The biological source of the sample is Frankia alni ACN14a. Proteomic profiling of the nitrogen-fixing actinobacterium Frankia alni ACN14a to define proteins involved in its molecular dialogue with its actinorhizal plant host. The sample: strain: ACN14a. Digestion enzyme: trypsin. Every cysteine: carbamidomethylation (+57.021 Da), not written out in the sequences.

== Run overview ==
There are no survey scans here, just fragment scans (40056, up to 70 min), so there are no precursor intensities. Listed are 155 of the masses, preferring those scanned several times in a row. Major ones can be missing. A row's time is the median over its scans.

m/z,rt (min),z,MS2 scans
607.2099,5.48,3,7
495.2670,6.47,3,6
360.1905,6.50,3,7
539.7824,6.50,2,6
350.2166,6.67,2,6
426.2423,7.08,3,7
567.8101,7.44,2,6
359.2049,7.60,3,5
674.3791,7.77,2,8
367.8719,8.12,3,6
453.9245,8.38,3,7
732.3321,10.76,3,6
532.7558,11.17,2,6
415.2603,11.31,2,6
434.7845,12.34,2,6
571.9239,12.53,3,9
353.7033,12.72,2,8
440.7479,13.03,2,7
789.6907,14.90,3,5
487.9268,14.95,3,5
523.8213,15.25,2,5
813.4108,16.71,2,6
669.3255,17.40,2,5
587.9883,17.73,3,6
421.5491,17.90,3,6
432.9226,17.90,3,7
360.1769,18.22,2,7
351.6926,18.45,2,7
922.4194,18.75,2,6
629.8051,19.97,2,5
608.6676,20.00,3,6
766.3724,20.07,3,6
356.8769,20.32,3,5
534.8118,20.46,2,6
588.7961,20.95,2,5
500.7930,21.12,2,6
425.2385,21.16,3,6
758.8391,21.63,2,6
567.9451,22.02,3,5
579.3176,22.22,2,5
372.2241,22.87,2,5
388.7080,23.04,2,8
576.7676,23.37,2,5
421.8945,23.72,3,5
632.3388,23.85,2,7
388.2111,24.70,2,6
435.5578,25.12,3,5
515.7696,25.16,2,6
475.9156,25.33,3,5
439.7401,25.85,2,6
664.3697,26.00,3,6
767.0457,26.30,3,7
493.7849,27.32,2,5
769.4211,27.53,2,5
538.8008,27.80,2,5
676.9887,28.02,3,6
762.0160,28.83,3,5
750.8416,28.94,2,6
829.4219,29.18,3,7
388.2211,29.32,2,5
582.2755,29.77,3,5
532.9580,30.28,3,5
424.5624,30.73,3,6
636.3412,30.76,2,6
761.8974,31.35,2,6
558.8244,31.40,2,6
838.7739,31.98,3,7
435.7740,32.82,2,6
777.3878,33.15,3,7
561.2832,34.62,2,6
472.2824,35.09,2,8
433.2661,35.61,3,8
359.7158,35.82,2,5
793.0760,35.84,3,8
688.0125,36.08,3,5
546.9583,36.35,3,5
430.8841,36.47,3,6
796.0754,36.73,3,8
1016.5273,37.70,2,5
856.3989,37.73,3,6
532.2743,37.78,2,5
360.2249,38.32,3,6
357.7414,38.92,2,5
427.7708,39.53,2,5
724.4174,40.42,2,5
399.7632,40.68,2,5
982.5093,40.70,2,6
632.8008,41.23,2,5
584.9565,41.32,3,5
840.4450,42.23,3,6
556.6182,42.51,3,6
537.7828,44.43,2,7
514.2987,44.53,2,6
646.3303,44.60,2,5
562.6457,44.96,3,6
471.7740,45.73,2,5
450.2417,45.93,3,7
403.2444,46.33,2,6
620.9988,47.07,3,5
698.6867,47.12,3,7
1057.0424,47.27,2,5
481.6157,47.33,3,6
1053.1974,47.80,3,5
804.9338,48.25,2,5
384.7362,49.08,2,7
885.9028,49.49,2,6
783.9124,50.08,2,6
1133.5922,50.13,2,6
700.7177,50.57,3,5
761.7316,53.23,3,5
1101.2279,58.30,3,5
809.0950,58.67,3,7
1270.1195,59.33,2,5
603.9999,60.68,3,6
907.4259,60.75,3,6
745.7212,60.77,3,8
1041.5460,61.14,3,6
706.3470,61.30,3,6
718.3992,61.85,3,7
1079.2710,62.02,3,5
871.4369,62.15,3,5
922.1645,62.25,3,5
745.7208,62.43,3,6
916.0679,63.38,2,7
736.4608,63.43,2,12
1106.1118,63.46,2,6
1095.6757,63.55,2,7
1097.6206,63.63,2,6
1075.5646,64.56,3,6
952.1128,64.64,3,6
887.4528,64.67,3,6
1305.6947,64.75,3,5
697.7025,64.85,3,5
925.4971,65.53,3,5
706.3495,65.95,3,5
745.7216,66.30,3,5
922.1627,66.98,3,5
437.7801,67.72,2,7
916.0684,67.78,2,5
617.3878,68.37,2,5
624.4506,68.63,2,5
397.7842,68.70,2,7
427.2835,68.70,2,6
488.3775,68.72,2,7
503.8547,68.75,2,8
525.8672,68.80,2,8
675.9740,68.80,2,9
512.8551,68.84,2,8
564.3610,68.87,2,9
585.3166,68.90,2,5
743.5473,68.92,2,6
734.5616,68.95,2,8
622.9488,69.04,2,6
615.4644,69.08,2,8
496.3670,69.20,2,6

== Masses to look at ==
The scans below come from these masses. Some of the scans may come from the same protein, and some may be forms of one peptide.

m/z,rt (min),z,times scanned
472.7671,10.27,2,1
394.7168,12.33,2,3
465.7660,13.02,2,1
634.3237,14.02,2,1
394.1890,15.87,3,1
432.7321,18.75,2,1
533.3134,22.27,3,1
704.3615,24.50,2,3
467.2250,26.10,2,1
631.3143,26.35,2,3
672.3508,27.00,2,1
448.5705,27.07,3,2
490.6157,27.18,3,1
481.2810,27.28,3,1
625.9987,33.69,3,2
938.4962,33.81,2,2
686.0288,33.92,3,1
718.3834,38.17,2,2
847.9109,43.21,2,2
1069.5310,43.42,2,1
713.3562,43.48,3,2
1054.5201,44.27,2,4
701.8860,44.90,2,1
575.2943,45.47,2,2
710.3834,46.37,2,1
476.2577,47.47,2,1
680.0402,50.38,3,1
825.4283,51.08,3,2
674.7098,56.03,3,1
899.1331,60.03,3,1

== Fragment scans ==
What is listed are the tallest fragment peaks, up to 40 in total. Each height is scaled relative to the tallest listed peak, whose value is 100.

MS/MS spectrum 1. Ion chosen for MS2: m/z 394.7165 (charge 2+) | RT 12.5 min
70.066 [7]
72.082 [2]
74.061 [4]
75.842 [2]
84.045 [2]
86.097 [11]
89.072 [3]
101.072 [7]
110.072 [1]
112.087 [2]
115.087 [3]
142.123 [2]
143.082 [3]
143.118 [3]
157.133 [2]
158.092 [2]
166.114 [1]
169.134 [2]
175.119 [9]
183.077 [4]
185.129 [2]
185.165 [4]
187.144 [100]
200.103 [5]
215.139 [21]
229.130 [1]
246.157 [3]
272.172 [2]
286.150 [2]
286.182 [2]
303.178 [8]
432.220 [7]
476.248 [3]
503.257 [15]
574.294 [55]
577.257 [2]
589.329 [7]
Likeliest peptide: TLAAEGAR
Assignment confidence: 0.99
Could also be: none close
Explained peaks: 74.061 a1, 84.045 E-H2O immonium, 86.097 L/I immonium, 112.087 R-NH3 immonium, 115.087 internal AA-CO, 143.082 internal AA, 157.133 internal LA-CO, 158.092 y1-NH3, 175.119 y1, 185.129 internal LA, 187.144 a2, 215.139 b2, 229.130 y2-NH3, 246.157 y2, 286.150 y3-NH3, 303.178 y3, 432.220 y4, 503.257 y5, 574.294 y6

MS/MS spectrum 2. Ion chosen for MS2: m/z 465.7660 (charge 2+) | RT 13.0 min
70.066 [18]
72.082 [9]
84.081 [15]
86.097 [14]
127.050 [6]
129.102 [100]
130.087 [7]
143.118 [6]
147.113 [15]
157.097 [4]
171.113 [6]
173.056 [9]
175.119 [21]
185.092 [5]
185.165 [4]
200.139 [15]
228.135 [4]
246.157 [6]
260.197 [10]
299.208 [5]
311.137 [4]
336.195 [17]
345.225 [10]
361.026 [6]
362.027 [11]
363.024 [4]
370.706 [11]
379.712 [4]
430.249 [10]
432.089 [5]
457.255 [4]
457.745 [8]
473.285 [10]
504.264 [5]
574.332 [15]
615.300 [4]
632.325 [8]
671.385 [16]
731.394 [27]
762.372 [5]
Likeliest peptide: AKVQDELK
Assignment confidence: 0.99
Could also be: none close
Explained peaks: 72.082 V immonium, 84.081 K-NH3 immonium, 86.097 L/I immonium, 129.102 y1-H2O, 130.087 y1-NH3, 147.113 y1, 200.139 b2, 260.197 y2, 299.208 b3, 430.249 y7^2+, 457.255 prec-NH3^2+, 504.264 y4, 615.300 y5-NH3, 632.325 y5, 731.394 y6

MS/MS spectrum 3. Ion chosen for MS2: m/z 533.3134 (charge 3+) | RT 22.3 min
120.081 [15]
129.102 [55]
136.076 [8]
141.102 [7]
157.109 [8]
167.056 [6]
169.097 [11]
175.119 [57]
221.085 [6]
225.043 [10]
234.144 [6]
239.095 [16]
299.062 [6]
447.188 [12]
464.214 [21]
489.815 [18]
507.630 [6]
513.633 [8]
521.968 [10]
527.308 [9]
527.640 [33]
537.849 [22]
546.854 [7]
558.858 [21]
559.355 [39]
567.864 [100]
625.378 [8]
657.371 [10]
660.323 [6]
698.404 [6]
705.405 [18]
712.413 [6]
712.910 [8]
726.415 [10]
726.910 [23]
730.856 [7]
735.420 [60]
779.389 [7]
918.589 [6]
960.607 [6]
Likeliest peptide: KGYDPVLGARPLRR
Assignment confidence: 0.90
Could also be: none close
Explained peaks: 136.076 Y immonium, 157.109 y1-H2O, 169.097 b2-NH3, 175.119 y1, 447.188 b4-NH3, 464.214 b4, 527.308 prec-H2O^3+, 527.640 prec-NH3^3+, 559.355 y10-NH3^2+, 567.864 y10^2+, 625.378 y11^2+, 712.413 b13^2+, 712.910 b13^2+ isotope, 726.415 y13-H2O^2+, 726.910 y13-NH3^2+, 735.420 y13^2+

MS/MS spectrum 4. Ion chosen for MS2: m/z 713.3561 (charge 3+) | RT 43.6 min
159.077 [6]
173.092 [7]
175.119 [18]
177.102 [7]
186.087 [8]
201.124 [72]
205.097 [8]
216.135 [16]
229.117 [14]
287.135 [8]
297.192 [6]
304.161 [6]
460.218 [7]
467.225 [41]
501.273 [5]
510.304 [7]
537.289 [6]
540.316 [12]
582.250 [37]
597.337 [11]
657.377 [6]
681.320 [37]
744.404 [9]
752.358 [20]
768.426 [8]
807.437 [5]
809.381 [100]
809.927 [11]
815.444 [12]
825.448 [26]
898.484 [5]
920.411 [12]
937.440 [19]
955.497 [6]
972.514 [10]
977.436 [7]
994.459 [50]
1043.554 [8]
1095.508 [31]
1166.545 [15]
Likeliest peptide: DISKGPGIGFATGQGAVDYER
Assignment confidence: 0.99
Could also be: none close
Explained peaks: 159.077 internal TG, 173.092 internal AT, 175.119 y1, 177.102 internal GF-CO, 186.087 internal GQ, 201.124 a2, 205.097 internal GF, 216.135 internal SK, 229.117 b2, 287.135 y2-NH3, 304.161 y2, 460.218 y8-H2O^2+, 467.225 y3, 582.250 y4, 681.320 y5, 752.358 y6, 768.426 b8, 807.437 b9-H2O, 809.381 y7, 825.448 b9, 920.411 y8-NH3, 937.440 y8, 955.497 b10-NH3, 972.514 b10, 977.436 y9-NH3, 994.459 y9, 1043.554 b11, 1095.508 y10, 1166.545 y11

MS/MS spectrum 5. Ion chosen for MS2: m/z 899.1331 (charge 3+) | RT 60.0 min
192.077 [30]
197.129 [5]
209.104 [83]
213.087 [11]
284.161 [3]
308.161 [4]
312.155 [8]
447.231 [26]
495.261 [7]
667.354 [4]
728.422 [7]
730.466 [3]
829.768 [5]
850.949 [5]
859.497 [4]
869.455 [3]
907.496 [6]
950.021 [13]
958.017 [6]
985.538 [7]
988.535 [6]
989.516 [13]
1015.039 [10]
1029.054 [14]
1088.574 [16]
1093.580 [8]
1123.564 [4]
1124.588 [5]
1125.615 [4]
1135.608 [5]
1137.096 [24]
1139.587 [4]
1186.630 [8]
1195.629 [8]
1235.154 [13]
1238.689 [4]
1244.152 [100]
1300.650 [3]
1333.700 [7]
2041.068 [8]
Likeliest peptide: AHPDVFNTLLQILEDGRLTDSQGR
Assignment confidence: 0.90
Could also be: none close
Explained peaks: 209.104 b2, 213.087 internal PD, 312.155 internal PDV, 447.231 y4, 495.261 y9^2+, 829.768 y22^3+, 850.949 y15^2+, 907.496 y16^2+, 958.017 y17^2+, 989.516 y9, 1015.039 y18^2+, 1088.574 y19^2+, 1195.629 y21^2+, 1235.154 y22-H2O^2+, 1244.152 y22^2+

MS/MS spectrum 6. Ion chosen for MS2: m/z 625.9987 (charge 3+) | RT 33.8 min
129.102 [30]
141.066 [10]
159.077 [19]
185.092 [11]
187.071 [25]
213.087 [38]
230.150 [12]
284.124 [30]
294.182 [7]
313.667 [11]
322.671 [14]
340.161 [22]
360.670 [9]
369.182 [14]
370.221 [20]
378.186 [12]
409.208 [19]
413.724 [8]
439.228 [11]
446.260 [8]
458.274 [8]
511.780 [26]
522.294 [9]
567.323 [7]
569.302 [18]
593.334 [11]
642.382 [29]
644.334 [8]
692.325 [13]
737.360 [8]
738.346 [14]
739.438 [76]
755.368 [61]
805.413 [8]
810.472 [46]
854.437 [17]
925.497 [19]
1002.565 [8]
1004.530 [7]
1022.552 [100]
Likeliest peptide: GETKPNQVPDAPPVDLAK
Assignment confidence: 0.90
Could also be: none close
Explained peaks: 129.102 y1-H2O, 159.077 a2, 185.092 internal PD-CO, 187.071 b2, 213.087 internal PD, 230.150 internal TK, 284.124 internal PDA, 294.182 internal PPV, 340.161 internal PNQ, 369.182 b7-H2O^2+, 370.221 y7^2+, 378.186 b7^2+, 409.208 internal PPVD, 439.228 internal PNQV, 446.260 y4, 511.780 y10^2+, 522.294 internal PPVDL, 593.334 internal PPVDLA, 642.382 y6, 737.360 b7-H2O, 738.346 b7-NH3, 739.438 y7, 755.368 b7, 810.472 y8, 854.437 b8, 925.497 y9, 1022.552 y10

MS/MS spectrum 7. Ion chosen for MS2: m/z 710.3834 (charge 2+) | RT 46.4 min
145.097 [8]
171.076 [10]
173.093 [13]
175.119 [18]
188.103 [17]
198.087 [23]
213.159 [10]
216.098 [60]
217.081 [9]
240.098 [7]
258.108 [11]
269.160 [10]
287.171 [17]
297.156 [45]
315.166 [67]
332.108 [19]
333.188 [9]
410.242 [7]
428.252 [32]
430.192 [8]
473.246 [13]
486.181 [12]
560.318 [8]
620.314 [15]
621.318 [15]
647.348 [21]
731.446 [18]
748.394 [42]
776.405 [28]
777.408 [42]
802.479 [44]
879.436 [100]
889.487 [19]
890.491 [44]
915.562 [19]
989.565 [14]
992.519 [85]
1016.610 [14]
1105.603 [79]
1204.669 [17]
Likeliest peptide: NTVLIMTSNLGTR
Assignment confidence: 0.99
Could also be: none close
Explained peaks: 175.119 y1, 188.103 a2, 198.087 b2-H2O, 213.159 internal VL, 216.098 b2, 287.171 a3, 297.156 b3-H2O, 315.166 b3, 333.188 y3, 410.242 b4-H2O, 428.252 b4, 560.318 y5, 647.348 y6, 748.394 y7, 879.436 y8, 992.519 y9, 1105.603 y10, 1204.669 y11

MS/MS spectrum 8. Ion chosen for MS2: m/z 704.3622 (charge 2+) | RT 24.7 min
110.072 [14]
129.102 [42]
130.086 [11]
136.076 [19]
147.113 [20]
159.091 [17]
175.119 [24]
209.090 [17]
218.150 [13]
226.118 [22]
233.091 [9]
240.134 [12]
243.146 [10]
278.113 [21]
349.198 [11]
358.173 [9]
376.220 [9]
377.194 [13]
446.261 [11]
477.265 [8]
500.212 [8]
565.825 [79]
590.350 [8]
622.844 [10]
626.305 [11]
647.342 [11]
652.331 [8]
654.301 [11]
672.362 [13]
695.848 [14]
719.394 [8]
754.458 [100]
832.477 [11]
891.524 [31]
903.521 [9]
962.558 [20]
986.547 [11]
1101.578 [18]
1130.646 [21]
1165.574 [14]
Likeliest peptide: NKDM(+15.99)ALELTSAAK
Assignment confidence: 0.99
Could also be: none close
Explained peaks: 129.102 y1-H2O, 130.086 y1-NH3, 147.113 y1, 218.150 y2, 226.118 b2-NH3, 243.146 b2, 358.173 b3, 376.220 y4, 477.265 y5, 590.350 y6, 647.342 y12^2+, 672.362 prec-CH4SO^2+, 695.848 prec-NH3^2+, 719.394 y7, 832.477 y8, 903.521 y9, 986.547 y10-CH4SO, 1101.578 y11-CH4SO, 1165.574 y11
Likely also present: YNPAAHPQAALVR, charge 2, m/z 704.38; its peaks: 175.119 y1, 278.113 b2, 654.301 b6, 754.458 y7, 962.558 y9, 1130.646 y11

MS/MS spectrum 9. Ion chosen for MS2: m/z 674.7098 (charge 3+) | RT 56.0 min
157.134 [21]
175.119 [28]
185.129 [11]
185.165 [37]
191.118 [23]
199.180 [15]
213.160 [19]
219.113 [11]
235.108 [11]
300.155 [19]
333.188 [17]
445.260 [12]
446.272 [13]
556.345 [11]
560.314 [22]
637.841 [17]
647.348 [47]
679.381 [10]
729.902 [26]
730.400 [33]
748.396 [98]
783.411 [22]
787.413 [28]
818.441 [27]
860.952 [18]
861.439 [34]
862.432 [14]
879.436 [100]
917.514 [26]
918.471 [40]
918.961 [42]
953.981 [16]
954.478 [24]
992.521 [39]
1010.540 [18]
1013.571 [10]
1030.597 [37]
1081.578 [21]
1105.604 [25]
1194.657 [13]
Compared with scan 7, the neutral mass is about 602.36 Da heavier. Shared peaks include that scan's y1, y3, y5, y6, y7, y8, y9 and y10. Shifted by that mass: that scan's b2 to 818.441 (b7 here), b3 to 917.514 (b8 here), b4 to 1030.597 (b9 here).
Likeliest peptide: LVDFKNTVLIMTSNLGTR
Assignment confidence: 0.99
Could also be: none close
Explained peaks: 175.119 y1, 185.165 a2, 213.160 b2, 333.188 y3, 446.272 y4, 560.314 y5, 647.348 y6, 679.381 b12-H2O^2+, 748.396 y7, 818.441 b7, 879.436 y8, 917.514 b8, 992.521 y9, 1013.571 b9-NH3, 1030.597 b9, 1105.604 y10

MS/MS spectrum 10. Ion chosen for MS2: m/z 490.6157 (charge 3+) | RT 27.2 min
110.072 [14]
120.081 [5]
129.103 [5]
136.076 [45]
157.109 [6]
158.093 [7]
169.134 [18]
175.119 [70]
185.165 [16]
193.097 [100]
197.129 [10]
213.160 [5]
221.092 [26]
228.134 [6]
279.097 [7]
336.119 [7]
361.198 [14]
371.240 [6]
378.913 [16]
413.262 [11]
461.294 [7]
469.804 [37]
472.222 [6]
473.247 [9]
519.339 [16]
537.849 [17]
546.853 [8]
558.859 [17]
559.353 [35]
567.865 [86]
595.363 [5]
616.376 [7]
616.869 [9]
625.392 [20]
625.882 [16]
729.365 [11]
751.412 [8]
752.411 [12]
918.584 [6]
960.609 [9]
Compared with scan 3, this peptide measures about 128.09 Da lighter. Shared peaks include scan 3's y1 and y10^2+. Moved by the same mass: scan 3's b4 to 336.119 (b3 here).
Likeliest peptide: GYDPVLGARPLRR
Assignment confidence: 0.99
Could also be: none close
Explained peaks: 136.076 Y immonium, 157.109 y1-H2O, 158.093 y1-NH3, 169.134 internal PV-CO, 175.119 y1, 185.165 internal VL-CO, 193.097 a2, 197.129 internal PV, 213.160 internal VL, 221.092 b2, 279.097 internal YD, 336.119 b3, 378.913 y10^3+, 413.262 y7^2+, 461.294 y8-NH3^2+, 469.804 y8^2+, 519.339 y9^2+, 559.353 y10-NH3^2+, 567.865 y10^2+, 616.376 y11-H2O^2+, 616.869 y11-NH3^2+

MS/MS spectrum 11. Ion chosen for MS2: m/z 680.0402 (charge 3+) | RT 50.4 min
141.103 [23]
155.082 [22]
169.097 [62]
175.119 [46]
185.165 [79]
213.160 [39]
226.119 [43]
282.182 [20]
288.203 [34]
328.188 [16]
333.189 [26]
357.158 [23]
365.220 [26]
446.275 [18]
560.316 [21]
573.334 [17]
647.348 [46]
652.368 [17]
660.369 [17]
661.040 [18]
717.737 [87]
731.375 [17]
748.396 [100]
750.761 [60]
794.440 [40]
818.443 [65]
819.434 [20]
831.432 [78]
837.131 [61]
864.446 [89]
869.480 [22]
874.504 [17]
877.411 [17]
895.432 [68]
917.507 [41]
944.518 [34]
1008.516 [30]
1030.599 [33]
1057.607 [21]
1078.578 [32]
Against scan 9, the neutral mass is about 15.99 Da heavier. Recurring here: scan 9's b8, b9, y1, y3, y4, y5, y6 and y7. Shifted by that mass: that scan's y8 to 895.432, y9 to 1008.516.
Likeliest peptide: LVDFKNTVLIM(+15.99)TSNLGTR
Assignment confidence: 0.99
Could also be: none close
Explained peaks: 175.119 y1, 185.165 a2, 213.160 b2, 328.188 b3, 333.189 y3, 446.275 y4, 560.316 y5, 647.348 y6, 731.375 y7-NH3, 748.396 y7, 818.443 b7, 831.432 y8-CH4SO, 895.432 y8, 917.507 b8, 944.518 y9-CH4SO, 1008.516 y9, 1030.599 b9, 1057.607 y10-CH4SO

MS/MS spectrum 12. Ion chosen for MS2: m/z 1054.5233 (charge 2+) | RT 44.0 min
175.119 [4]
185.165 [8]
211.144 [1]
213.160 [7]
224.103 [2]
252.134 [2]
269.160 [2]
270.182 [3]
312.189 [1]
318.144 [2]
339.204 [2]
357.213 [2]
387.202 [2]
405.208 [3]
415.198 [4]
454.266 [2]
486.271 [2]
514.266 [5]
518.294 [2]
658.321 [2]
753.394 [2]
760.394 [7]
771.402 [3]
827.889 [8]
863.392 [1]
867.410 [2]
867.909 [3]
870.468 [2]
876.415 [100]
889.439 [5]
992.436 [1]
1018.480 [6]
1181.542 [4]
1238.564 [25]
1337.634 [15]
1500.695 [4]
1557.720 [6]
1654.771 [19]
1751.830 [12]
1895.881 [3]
Likeliest peptide: LVGSPPGYVGYEEGGQLTER
Assignment confidence: 0.99
Could also be: none close
Explained peaks: 175.119 y1, 185.165 a2, 213.160 b2, 252.134 internal PPG, 270.182 b3, 318.144 internal PGY, 339.204 b4-H2O, 357.213 b4, 387.202 y3-H2O, 405.208 y3, 415.198 internal PPGY, 454.266 b5, 514.266 internal PPGYV, 518.294 y4, 753.394 b8-H2O, 760.394 y7, 771.402 b8, 827.889 y15^2+, 867.410 y16-H2O^2+, 867.909 y16-NH3^2+, 870.468 b9, 876.415 y16^2+, 889.439 y8, 1018.480 y9, 1181.542 y10, 1238.564 y11, 1337.634 y12, 1500.695 y13, 1557.720 y14, 1654.771 y15, 1751.830 y16, 1895.881 y18

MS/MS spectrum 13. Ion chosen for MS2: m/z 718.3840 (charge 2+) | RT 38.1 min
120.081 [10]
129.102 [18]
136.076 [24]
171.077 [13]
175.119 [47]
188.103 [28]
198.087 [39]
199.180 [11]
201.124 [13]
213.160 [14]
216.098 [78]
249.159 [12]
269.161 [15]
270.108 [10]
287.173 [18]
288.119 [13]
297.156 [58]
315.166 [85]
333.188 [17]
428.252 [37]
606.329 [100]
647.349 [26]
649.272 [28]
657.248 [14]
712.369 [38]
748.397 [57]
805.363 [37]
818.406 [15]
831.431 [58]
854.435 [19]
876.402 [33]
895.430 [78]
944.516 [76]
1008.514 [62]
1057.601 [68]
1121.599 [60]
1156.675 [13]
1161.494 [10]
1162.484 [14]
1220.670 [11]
Against scan 7, the neutral mass is about 16.00 Da heavier. Shared peaks include scan 7's b2, b3, b4, y1, y3, y6 and y7. Shifted by that mass: that scan's y8 to 895.430, y9 to 1008.514, y10 to 1121.599, y11 to 1220.670.
Likeliest peptide: NTVLIM(+15.99)TSNLGTR
Assignment confidence: 0.99
Could also be: none close
Explained peaks: 175.119 y1, 188.103 a2, 198.087 b2-H2O, 201.124 internal TV, 213.160 internal VL, 216.098 b2, 287.173 a3, 297.156 b3-H2O, 315.166 b3, 333.188 y3, 428.252 b4, 647.349 y6, 748.397 y7, 831.431 y8-CH4SO, 895.430 y8, 944.516 y9-CH4SO, 1008.514 y9, 1057.601 y10-CH4SO, 1121.599 y10, 1156.675 y11-CH4SO, 1220.670 y11

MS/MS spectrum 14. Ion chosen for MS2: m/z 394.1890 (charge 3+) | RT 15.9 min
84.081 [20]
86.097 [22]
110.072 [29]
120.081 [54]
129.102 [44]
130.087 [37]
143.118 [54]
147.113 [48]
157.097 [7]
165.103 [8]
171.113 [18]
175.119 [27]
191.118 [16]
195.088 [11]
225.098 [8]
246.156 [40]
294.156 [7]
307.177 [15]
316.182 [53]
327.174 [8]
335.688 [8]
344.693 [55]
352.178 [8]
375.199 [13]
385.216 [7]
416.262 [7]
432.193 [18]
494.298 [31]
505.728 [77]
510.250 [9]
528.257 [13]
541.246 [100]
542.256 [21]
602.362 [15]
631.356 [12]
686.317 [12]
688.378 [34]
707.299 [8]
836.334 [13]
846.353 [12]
Likeliest peptide: VAFCGRDEAR
Assignment confidence: 0.99
Could also be: none close
Explained peaks: 120.081 F immonium, 143.118 a2, 171.113 b2, 175.119 y1, 246.156 y2, 352.178 y6^2+, 375.199 y3, 432.193 y7^2+, 505.728 y8^2+, 541.246 y9^2+, 686.317 y6-NH3, 846.353 y7-NH3

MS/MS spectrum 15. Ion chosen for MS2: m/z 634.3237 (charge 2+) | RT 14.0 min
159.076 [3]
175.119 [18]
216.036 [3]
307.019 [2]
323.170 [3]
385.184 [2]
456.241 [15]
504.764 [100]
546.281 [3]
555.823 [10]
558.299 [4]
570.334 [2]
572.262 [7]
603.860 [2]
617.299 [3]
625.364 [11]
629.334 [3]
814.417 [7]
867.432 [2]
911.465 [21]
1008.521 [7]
Likeliest peptide: TGTPPGGAAGGTAPR
Assignment confidence: 0.99
Could also be: none close
Explained peaks: 159.076 b2, 175.119 y1, 456.241 y11^2+, 504.764 y12^2+, 546.281 y13-H2O^2+, 558.299 y6, 629.334 y7, 814.417 y10, 911.465 y11, 1008.521 y12

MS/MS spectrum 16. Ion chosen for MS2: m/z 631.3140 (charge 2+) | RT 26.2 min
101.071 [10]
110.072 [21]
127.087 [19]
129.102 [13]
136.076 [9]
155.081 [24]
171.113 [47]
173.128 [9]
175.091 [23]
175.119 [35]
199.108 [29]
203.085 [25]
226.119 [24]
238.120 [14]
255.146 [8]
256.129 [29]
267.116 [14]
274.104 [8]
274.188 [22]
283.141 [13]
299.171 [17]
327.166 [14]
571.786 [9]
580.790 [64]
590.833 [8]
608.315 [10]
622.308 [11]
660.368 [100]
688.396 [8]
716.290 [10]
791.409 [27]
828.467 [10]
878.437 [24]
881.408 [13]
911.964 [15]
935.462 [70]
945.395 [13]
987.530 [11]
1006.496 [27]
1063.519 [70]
Likeliest peptide: TPGAGSMPTSVTR
Assignment confidence: 0.99
Could also be: none close
Explained peaks: 127.087 internal PG-CO, 155.081 internal PG, 171.113 a2, 175.119 y1, 199.108 b2, 226.119 internal PGA, 238.120 b3-H2O, 256.129 b3, 283.141 internal PGAG, 299.171 a4, 327.166 b4, 571.786 y12-H2O^2+, 580.790 y12^2+, 622.308 prec-H2O^2+, 660.368 y6, 791.409 y7, 878.437 y8, 935.462 y9, 1006.496 y10, 1063.519 y11

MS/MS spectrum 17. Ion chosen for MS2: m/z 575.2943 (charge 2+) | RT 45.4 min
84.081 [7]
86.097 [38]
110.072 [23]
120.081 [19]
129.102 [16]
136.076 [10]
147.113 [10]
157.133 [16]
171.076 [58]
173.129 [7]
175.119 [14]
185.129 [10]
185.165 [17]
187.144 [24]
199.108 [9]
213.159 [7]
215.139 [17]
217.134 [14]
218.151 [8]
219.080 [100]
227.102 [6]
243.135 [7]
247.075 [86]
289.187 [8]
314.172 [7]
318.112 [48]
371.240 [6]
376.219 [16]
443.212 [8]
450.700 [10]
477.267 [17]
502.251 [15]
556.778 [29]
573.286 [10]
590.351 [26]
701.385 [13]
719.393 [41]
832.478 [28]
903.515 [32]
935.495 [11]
Compared with scan 8, this peptide measures about 258.14 Da lighter. Shared peaks include that scan's y1, y2, y4, y5, y6, y7, y8 and y9.
Likeliest peptide: DMALELTSAAK
Assignment confidence: 0.99
Could also be: none close
Explained peaks: 84.081 K-NH3 immonium, 86.097 L/I immonium, 129.102 y1-H2O, 147.113 y1, 157.133 internal AL-CO, 185.129 internal AL, 187.144 internal LT-CO, 215.139 internal LT, 218.151 y2, 219.080 a2, 243.135 internal LE, 247.075 b2, 289.187 y3, 314.172 internal ALE, 318.112 b3, 376.219 y4, 477.267 y5, 590.351 y6, 701.385 y7-H2O, 719.393 y7, 832.478 y8, 903.515 y9

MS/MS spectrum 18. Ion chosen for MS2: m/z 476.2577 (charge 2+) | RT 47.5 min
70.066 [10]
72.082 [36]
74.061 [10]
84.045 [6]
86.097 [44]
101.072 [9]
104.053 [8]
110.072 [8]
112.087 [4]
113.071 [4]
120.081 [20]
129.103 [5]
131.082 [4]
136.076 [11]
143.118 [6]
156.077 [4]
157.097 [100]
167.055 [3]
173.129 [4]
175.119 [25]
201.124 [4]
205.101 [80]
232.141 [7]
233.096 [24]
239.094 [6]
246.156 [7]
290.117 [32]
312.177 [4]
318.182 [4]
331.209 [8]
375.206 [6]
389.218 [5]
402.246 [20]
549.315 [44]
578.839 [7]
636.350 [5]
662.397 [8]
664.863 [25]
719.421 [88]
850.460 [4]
Likeliest peptide: TMGLFAVGR
Assignment confidence: 0.99
Could also be: none close
Explained peaks: 72.082 V immonium, 74.061 a1, 86.097 L/I immonium, 104.053 M immonium, 112.087 R-NH3 immonium, 120.081 F immonium, 129.103 internal VG-CO, 157.097 internal VG, 175.119 y1, 205.101 a2, 232.141 y2, 233.096 b2, 290.117 b3, 318.182 internal GLF, 331.209 y3, 389.218 internal GLFA, 402.246 y4, 549.315 y5, 662.397 y6, 719.421 y7, 850.460 y8

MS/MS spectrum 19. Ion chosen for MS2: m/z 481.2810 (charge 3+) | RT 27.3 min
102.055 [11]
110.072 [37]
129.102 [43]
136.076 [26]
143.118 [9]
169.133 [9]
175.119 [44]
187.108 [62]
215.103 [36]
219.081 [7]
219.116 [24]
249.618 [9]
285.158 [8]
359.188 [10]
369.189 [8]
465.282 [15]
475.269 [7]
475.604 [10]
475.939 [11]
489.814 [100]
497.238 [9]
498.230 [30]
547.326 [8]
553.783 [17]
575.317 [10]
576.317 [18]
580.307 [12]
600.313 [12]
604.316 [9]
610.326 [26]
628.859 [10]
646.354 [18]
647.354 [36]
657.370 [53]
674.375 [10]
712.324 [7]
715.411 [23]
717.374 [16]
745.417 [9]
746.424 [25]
Against scan 3, the neutral mass is about 156.10 Da lighter. Shared peaks include scan 3's y1. Shifted by that mass, divided by the ion's charge: that scan's y10^2+ to 489.814 (y9^2+ here), y11^2+ to 547.326 (y10^2+ here), y13^2+ to 657.370 (y12^2+ here).
Likeliest peptide: KGYDPVLGARPLR
Assignment confidence: 0.90
Could also be: none close
Explained peaks: 136.076 Y immonium, 175.119 y1, 475.604 prec-NH3^3+, 475.939 prec-NH3^3+ isotope, 489.814 y9^2+, 547.326 y10^2+, 628.859 y11^2+, 657.370 y12^2+

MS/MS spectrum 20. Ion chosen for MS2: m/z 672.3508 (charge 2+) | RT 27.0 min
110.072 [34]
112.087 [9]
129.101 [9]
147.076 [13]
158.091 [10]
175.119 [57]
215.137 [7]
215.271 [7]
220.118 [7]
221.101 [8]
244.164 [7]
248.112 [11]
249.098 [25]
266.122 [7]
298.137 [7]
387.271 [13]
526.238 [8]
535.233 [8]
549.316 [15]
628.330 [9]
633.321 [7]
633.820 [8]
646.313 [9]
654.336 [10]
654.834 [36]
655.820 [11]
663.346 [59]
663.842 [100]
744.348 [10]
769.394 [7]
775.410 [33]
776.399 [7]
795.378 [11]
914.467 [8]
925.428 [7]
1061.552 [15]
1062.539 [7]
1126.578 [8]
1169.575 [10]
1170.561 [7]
Likeliest peptide: QHFRPEFLNR
Assignment confidence: 0.90
Could also be: none close
Explained peaks: 110.072 H immonium, 112.087 R-NH3 immonium, 158.091 y1-NH3, 175.119 y1, 248.112 b2-H2O, 249.098 b2-NH3, 266.122 b2, 549.316 y4, 663.346 prec-H2O^2+, 663.842 prec-NH3^2+, 775.410 y6, 795.378 b6, 914.467 y7-NH3, 925.428 b7-NH3, 1061.552 y8-NH3, 1169.575 b9

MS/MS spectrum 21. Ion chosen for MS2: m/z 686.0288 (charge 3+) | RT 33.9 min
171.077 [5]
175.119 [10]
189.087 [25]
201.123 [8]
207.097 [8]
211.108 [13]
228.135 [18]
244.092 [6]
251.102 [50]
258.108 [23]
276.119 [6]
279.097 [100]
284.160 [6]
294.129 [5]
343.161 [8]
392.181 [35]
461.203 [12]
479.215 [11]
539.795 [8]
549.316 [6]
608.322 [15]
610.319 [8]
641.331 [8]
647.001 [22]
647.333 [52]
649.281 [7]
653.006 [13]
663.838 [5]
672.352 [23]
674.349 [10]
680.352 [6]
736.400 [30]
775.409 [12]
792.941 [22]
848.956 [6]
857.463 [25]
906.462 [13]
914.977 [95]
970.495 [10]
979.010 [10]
Relative to scan 20, this peptide measures about 712.38 Da heavier. Shared peaks include that scan's y1, y4 and y6.
Likeliest peptide: VQDELKQHFRPEFLNR
Assignment confidence: 0.99
Could also be: none close
Explained peaks: 175.119 y1, 211.108 b2-NH3, 228.135 b2, 244.092 internal QD, 343.161 b3, 539.795 y8^2+, 549.316 y4, 608.322 y9^2+, 610.319 y14^3+, 653.006 y15^3+, 663.838 y10-NH3^2+, 672.352 y10^2+, 680.352 prec-NH3^3+, 736.400 y11^2+, 775.409 y6, 792.941 y12^2+, 848.956 y13-NH3^2+, 857.463 y13^2+, 906.462 y14-NH3^2+, 914.977 y14^2+, 970.495 y15-NH3^2+, 979.010 y15^2+

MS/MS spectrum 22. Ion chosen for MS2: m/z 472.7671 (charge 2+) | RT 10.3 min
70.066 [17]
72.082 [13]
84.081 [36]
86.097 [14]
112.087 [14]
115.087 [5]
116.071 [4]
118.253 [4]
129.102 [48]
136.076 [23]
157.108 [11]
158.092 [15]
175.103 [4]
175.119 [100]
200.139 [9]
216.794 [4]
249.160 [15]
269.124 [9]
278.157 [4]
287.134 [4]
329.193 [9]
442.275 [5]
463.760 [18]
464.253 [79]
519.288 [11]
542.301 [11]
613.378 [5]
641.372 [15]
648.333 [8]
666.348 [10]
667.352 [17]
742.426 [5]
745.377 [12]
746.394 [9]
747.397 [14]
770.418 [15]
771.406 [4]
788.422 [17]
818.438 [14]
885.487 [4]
Likeliest peptide: RSQGLVER
Assignment confidence: 0.98
Could also be: none close
Explained peaks: 72.082 V immonium, 86.097 L/I immonium, 112.087 R-NH3 immonium, 157.108 y1-H2O, 158.092 y1-NH3, 175.119 y1, 287.134 y2-NH3, 463.760 prec-H2O^2+, 464.253 prec-NH3^2+, 542.301 b5, 613.378 a6, 641.372 b6, 770.418 b7, 771.406 y7-NH3, 788.422 y7

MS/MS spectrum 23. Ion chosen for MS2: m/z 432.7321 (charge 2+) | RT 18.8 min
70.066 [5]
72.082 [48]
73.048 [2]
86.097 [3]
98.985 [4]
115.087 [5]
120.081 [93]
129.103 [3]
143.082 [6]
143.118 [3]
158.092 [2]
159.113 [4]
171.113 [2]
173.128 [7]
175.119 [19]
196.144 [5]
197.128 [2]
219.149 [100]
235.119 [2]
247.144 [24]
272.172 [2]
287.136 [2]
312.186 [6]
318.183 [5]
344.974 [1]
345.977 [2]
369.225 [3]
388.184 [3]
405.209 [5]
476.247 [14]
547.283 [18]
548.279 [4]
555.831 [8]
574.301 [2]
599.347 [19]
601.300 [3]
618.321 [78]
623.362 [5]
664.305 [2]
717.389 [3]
Likeliest peptide: FVAAATER
Assignment confidence: 0.99
Could also be: none close
Explained peaks: 72.082 V immonium, 115.087 internal AA-CO, 120.081 F immonium, 143.082 internal AA, 143.118 internal VA-CO, 158.092 y1-NH3, 171.113 internal VA, 175.119 y1, 219.149 a2, 247.144 b2, 287.136 y2-NH3, 318.183 b3, 388.184 y3-NH3, 405.209 y3, 476.247 y4, 547.283 y5, 601.300 y6-NH3, 618.321 y6, 717.389 y7

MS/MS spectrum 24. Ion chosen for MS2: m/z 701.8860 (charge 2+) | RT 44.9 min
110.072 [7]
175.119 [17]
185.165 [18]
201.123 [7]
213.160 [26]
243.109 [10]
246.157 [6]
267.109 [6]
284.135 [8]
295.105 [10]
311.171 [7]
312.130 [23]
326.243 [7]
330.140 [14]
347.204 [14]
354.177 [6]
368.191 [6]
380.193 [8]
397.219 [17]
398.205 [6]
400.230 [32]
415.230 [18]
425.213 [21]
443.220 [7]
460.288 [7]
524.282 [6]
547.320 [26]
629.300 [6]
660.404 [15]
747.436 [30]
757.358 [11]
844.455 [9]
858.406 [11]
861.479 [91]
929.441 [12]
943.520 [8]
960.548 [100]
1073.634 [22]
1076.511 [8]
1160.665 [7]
Likeliest peptide: AGGGSIVNSLSITAR
Assignment confidence: 0.99
Could also be: none close
Explained peaks: 175.119 y1, 185.165 internal IV-CO, 201.123 internal SI, 213.160 internal IV, 243.109 b4, 246.157 y2, 312.130 b5-H2O, 330.140 b5, 347.204 y3, 425.213 b6-H2O, 460.288 y4, 524.282 b7-H2O, 547.320 y5, 660.404 y6, 747.436 y7, 844.455 y8-NH3, 861.479 y8, 943.520 y9-NH3, 960.548 y9, 1073.634 y10, 1160.665 y11

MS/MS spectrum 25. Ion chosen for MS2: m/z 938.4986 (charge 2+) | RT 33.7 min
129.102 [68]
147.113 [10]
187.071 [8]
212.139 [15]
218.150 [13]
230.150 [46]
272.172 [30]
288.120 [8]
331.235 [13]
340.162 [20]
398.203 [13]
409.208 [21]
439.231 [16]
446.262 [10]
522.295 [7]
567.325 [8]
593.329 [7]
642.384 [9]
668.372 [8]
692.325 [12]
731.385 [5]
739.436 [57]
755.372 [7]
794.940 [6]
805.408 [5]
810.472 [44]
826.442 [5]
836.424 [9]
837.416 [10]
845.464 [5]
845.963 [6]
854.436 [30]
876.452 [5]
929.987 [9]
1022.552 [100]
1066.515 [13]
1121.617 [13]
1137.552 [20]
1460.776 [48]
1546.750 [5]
Same neutral mass as scan 6, at another charge and at about the same time. Recurring here: that scan's b2, b7, b8, y4, y6, y7, y8 and y10.
Likeliest peptide: GETKPNQVPDAPPVDLAK
Assignment confidence: 0.99
Could also be: none close
Explained peaks: 129.102 y1-H2O, 147.113 y1, 187.071 b2, 212.139 internal TK-H2O, 218.150 y2, 230.150 internal TK, 288.120 b3, 331.235 y3, 340.162 internal PNQ, 398.203 b4-H2O, 409.208 internal PPVD, 439.231 internal PNQV, 446.262 y4, 522.295 internal PPVDL, 593.329 internal PPVDLA, 642.384 y6, 739.436 y7, 755.372 b7, 794.940 y15^2+, 810.472 y8, 826.442 a8, 836.424 b8-H2O, 837.416 b8-NH3, 845.464 y16^2+, 845.963 y16^2+ isotope, 854.436 b8, 929.987 prec-NH3^2+, 1022.552 y10, 1066.515 b10, 1121.617 y11, 1137.552 b11, 1460.776 y14

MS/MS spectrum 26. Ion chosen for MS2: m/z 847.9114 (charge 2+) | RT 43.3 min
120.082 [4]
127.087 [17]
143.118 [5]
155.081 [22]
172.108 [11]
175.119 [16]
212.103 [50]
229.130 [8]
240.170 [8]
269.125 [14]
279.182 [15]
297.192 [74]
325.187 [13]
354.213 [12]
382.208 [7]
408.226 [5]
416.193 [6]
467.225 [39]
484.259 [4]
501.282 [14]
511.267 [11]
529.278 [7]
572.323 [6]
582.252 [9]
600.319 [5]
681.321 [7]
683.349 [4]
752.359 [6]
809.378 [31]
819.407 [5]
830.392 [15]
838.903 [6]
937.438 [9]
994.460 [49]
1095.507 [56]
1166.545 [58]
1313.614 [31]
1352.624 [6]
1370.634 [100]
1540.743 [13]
Against scan 4, the neutral mass is about 443.24 Da lighter. Shared peaks include that scan's y4, y5, y6, y7, y8, y9, y10 and y11. Moved by the same mass: that scan's b8 to 325.187 (b4 here), b9 to 382.208 (b5 here), b10 to 529.278 (b6 here), b11 to 600.319 (b7 here).
Likeliest peptide: GPGIGFATGQGAVDYER
Assignment confidence: 0.99
Could also be: none close
Explained peaks: 120.082 F immonium, 127.087 a2, 155.081 b2, 175.119 y1, 212.103 b3, 297.192 a4, 325.187 b4, 354.213 a5, 382.208 b5, 467.225 y3, 501.282 a6, 511.267 b6-H2O, 529.278 b6, 572.323 a7, 582.252 y4, 600.319 b7, 681.321 y5, 683.349 b8-H2O, 752.359 y6, 809.378 y7, 819.407 y16^2+, 838.903 prec-H2O^2+, 937.438 y8, 994.460 y9, 1095.507 y10, 1166.545 y11, 1313.614 y12, 1352.624 y13-H2O, 1370.634 y13, 1540.743 y15

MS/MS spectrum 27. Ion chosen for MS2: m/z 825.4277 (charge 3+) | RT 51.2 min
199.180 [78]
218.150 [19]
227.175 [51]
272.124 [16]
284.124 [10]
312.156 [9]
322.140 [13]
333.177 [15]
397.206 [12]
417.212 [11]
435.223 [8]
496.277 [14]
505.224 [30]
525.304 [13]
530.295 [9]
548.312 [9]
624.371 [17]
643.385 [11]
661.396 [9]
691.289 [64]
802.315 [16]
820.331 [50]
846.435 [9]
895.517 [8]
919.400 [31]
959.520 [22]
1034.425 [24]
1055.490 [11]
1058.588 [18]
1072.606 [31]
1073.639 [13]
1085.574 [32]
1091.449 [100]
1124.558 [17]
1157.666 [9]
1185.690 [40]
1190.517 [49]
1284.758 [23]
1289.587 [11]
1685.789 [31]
Likeliest peptide: ILYGTLKPGEIVVGDVEGEGDDAK
Assignment confidence: 0.99
Could also be: none close
Explained peaks: 199.180 a2, 218.150 y2, 227.175 b2, 272.124 internal VGD, 284.124 internal PGE, 322.140 internal YGT, 333.177 y3, 397.206 internal PGEI, 435.223 internal LYGT, 496.277 internal PGEIV, 505.224 y5, 530.295 b5-H2O, 548.312 b5, 643.385 b6-H2O, 661.396 b6, 691.289 y7, 802.315 y8-H2O, 820.331 y8, 919.400 y9, 1034.425 y10, 1072.606 b10, 1091.449 y11, 1124.558 y22^2+, 1185.690 b11, 1190.517 y12, 1284.758 b12, 1289.587 y13, 1685.789 y17

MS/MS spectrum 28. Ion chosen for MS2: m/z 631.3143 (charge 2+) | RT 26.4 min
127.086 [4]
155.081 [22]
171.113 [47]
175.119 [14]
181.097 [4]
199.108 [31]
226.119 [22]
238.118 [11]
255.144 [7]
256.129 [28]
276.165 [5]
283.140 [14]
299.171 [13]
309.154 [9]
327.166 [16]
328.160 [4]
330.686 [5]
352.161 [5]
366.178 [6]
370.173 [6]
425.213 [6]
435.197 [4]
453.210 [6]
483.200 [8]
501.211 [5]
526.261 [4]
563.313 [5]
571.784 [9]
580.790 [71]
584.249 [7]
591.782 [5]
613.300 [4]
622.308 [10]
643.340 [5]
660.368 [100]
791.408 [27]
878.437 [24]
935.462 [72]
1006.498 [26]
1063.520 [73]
Same precursor as scan 16 and at about the same time. Recurring here: that scan's y1, y6, y7, y8, y9, y10, y11 and y12^2+.
Likeliest peptide: TPGAGSMPTSVTR
Assignment confidence: 0.99
Could also be: none close
Explained peaks: 127.086 internal PG-CO, 155.081 internal PG, 171.113 a2, 175.119 y1, 181.097 b2-H2O, 199.108 b2, 226.119 internal PGA, 238.118 b3-H2O, 256.129 b3, 276.165 y2, 283.140 internal PGAG, 299.171 a4, 309.154 b4-H2O, 327.166 b4, 330.686 y6^2+, 366.178 b5-H2O, 370.173 internal PGAGS, 453.210 b6-H2O, 501.211 internal PGAGSM, 563.313 y5, 571.784 y12-H2O^2+, 580.790 y12^2+, 584.249 b7-H2O, 622.308 prec-H2O^2+, 643.340 y6-NH3, 660.368 y6, 791.408 y7, 878.437 y8, 935.462 y9, 1006.498 y10, 1063.520 y11

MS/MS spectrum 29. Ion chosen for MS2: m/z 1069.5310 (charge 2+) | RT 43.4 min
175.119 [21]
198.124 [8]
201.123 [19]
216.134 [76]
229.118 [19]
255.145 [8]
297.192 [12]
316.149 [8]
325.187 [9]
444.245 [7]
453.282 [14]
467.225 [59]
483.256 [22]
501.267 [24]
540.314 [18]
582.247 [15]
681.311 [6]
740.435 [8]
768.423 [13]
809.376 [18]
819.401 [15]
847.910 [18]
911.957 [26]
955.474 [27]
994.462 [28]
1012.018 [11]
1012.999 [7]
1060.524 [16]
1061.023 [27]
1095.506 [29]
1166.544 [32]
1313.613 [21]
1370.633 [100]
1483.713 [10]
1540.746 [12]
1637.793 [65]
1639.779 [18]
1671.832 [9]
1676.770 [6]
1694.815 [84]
Same neutral mass as scan 4, at another charge and at about the same time. Recurring here: that scan's b8, y1, y3, y4, y7, y9, y10 and y11.
Likeliest peptide: DISKGPGIGFATGQGAVDYER
Assignment confidence: 0.99
Could also be: none close
Explained peaks: 175.119 y1, 198.124 internal SK-H2O, 201.123 a2, 216.134 internal SK, 229.118 b2, 316.149 b3, 325.187 internal GPGI, 444.245 b4, 467.225 y3, 483.256 b5-H2O, 501.267 b5, 582.247 y4, 740.435 a8, 768.423 b8, 809.376 y7, 819.401 y16^2+, 847.910 y17^2+, 911.957 y18^2+, 955.474 y19^2+, 994.462 y9, 1012.018 y20^2+, 1060.524 prec-H2O^2+, 1061.023 prec-NH3^2+, 1095.506 y10, 1166.544 y11, 1313.613 y12, 1370.633 y13, 1483.713 y14, 1540.746 y15, 1637.793 y16, 1671.832 b18, 1694.815 y17

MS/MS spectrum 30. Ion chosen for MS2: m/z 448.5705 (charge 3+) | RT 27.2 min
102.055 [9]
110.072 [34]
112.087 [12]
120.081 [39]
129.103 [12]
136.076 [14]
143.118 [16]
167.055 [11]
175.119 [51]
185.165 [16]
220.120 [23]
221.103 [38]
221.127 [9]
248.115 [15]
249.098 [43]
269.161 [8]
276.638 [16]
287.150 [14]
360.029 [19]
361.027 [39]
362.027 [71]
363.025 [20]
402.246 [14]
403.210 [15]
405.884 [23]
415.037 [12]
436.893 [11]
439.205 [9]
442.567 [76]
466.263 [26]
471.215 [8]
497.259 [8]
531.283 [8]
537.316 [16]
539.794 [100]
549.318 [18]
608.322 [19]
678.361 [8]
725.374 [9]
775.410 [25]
Same neutral mass as scan 20, in a different charge state and at about the same time. The peaks in common include that scan's y1, y4 and y6.
Likeliest peptide: QHFRPEFLNR
Assignment confidence: 0.99
Could also be: none close
Explained peaks: 102.055 E immonium, 110.072 H immonium, 112.087 R-NH3 immonium, 120.081 F immonium, 175.119 y1, 248.115 b2-H2O, 249.098 b2-NH3, 276.638 b4-NH3^2+, 402.246 y3, 405.884 y9^3+, 442.567 prec-H2O^3+, 466.263 y7^2+, 531.283 y8-NH3^2+, 539.794 y8^2+, 549.318 y4, 608.322 y9^2+, 678.361 y5, 775.410 y6

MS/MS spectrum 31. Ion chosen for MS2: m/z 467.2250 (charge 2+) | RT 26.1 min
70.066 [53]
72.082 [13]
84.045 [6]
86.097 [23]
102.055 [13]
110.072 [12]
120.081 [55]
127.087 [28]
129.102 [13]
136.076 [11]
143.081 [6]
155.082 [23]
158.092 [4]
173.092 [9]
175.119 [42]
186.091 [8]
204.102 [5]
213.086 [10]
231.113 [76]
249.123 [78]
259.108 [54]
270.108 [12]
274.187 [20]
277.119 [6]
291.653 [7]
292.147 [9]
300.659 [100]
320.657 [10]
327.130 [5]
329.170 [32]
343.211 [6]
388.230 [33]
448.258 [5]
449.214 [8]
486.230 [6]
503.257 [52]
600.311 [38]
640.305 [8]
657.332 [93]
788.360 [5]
Likeliest peptide: EFGPDNVR
Assignment confidence: 0.99
Could also be: none close
Explained peaks: 70.066 P immonium, 72.082 V immonium, 84.045 E-H2O immonium, 102.055 a1, 120.081 F immonium, 127.087 internal GP-CO, 155.082 internal GP, 158.092 y1-NH3, 175.119 y1, 213.086 internal PD, 249.123 a2, 259.108 b2-H2O, 270.108 internal GPD, 274.187 y2, 277.119 b2, 291.653 y5-H2O^2+, 292.147 y5-NH3^2+, 300.659 y5^2+, 320.657 y6-NH3^2+, 327.130 internal PDN, 329.170 y6^2+, 388.230 y3, 486.230 y4-NH3, 503.257 y4, 600.311 y5, 640.305 y6-NH3, 657.332 y6

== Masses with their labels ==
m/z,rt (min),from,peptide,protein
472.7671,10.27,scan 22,RSQGLVER,histidine kinase (Q0RRK7)
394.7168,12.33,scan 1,TLAAEGAR,Short-chain dehydrogenase/reductase SDR (Q0RPC5)
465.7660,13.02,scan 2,AKVQDELK,clpB
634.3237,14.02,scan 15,TGTPPGGAAGGTAPR,histidine kinase (Q0RRK7)
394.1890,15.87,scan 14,VAFCGRDEAR,Short-chain dehydrogenase/reductase SDR (Q0RPC5)
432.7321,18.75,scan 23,FVAAATER,Short-chain dehydrogenase/reductase SDR (Q0RPC5)
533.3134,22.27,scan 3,KGYDPVLGARPLRR,clpB
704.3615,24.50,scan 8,NKDM(+15.99)ALELTSAAK,clpB
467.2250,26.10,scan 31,EFGPDNVR,Short-chain dehydrogenase/reductase SDR (Q0RPC5)
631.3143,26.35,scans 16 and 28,TPGAGSMPTSVTR,Short-chain dehydrogenase/reductase SDR (Q0RPC5)
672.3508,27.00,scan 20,QHFRPEFLNR,clpB
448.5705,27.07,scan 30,QHFRPEFLNR,clpB
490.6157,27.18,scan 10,GYDPVLGARPLRR,clpB
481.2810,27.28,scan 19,KGYDPVLGARPLR,clpB
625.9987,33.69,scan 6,GETKPNQVPDAPPVDLAK,clpB
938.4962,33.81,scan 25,GETKPNQVPDAPPVDLAK,clpB
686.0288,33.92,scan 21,VQDELKQHFRPEFLNR,clpB
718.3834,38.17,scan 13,NTVLIM(+15.99)TSNLGTR,clpB
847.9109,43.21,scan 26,GPGIGFATGQGAVDYER,clpB
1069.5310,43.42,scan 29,DISKGPGIGFATGQGAVDYER,clpB
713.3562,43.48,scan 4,DISKGPGIGFATGQGAVDYER,clpB
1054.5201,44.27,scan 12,LVGSPPGYVGYEEGGQLTER,clpB
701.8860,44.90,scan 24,AGGGSIVNSLSITAR,Short-chain dehydrogenase/reductase SDR (Q0RPC5)
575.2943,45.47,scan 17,DMALELTSAAK,clpB
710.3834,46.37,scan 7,NTVLIMTSNLGTR,clpB
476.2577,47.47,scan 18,TMGLFAVGR,histidine kinase (Q0RRK7)
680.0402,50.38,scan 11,LVDFKNTVLIM(+15.99)TSNLGTR,clpB
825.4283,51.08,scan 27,ILYGTLKPGEIVVGDVEGEGDDAK,clpB
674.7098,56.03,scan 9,LVDFKNTVLIMTSNLGTR,clpB
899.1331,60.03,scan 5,AHPDVFNTLLQILEDGRLTDSQGR,clpB

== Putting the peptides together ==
- Scans 1, 14, 16, 23, 24, 28 and 31: 6 peptides of Short-chain dehydrogenase/reductase SDR (FRAAL1958, Q0RPC5). These scans cover residues 17-34, 71-78, 130-157 and 170-177 of its 256 residues.
- Scans 2, 3, 4, 5, 6, 7, 8, 9, 10, 11, 12, 13, 17, 19, 20, 21, 25, 26, 27, 29 and 30: 16 peptides of ATP-dependent protease, Hsp 100, part of multi-chaperone system with DnaK, DnaJ, and GrpE (clpB, Q0RB85). These scans cover residues 591-610, 627-689, 692-709, 741-753, 759-772, 786-809 and 814-831 of its 834 residues.
- Scans 15, 18 and 22: 3 peptides of histidine kinase (FRAAL1148, Q0RRK7). These scans cover residues 480-487, 648-656 and 893-907 of its 1358 residues.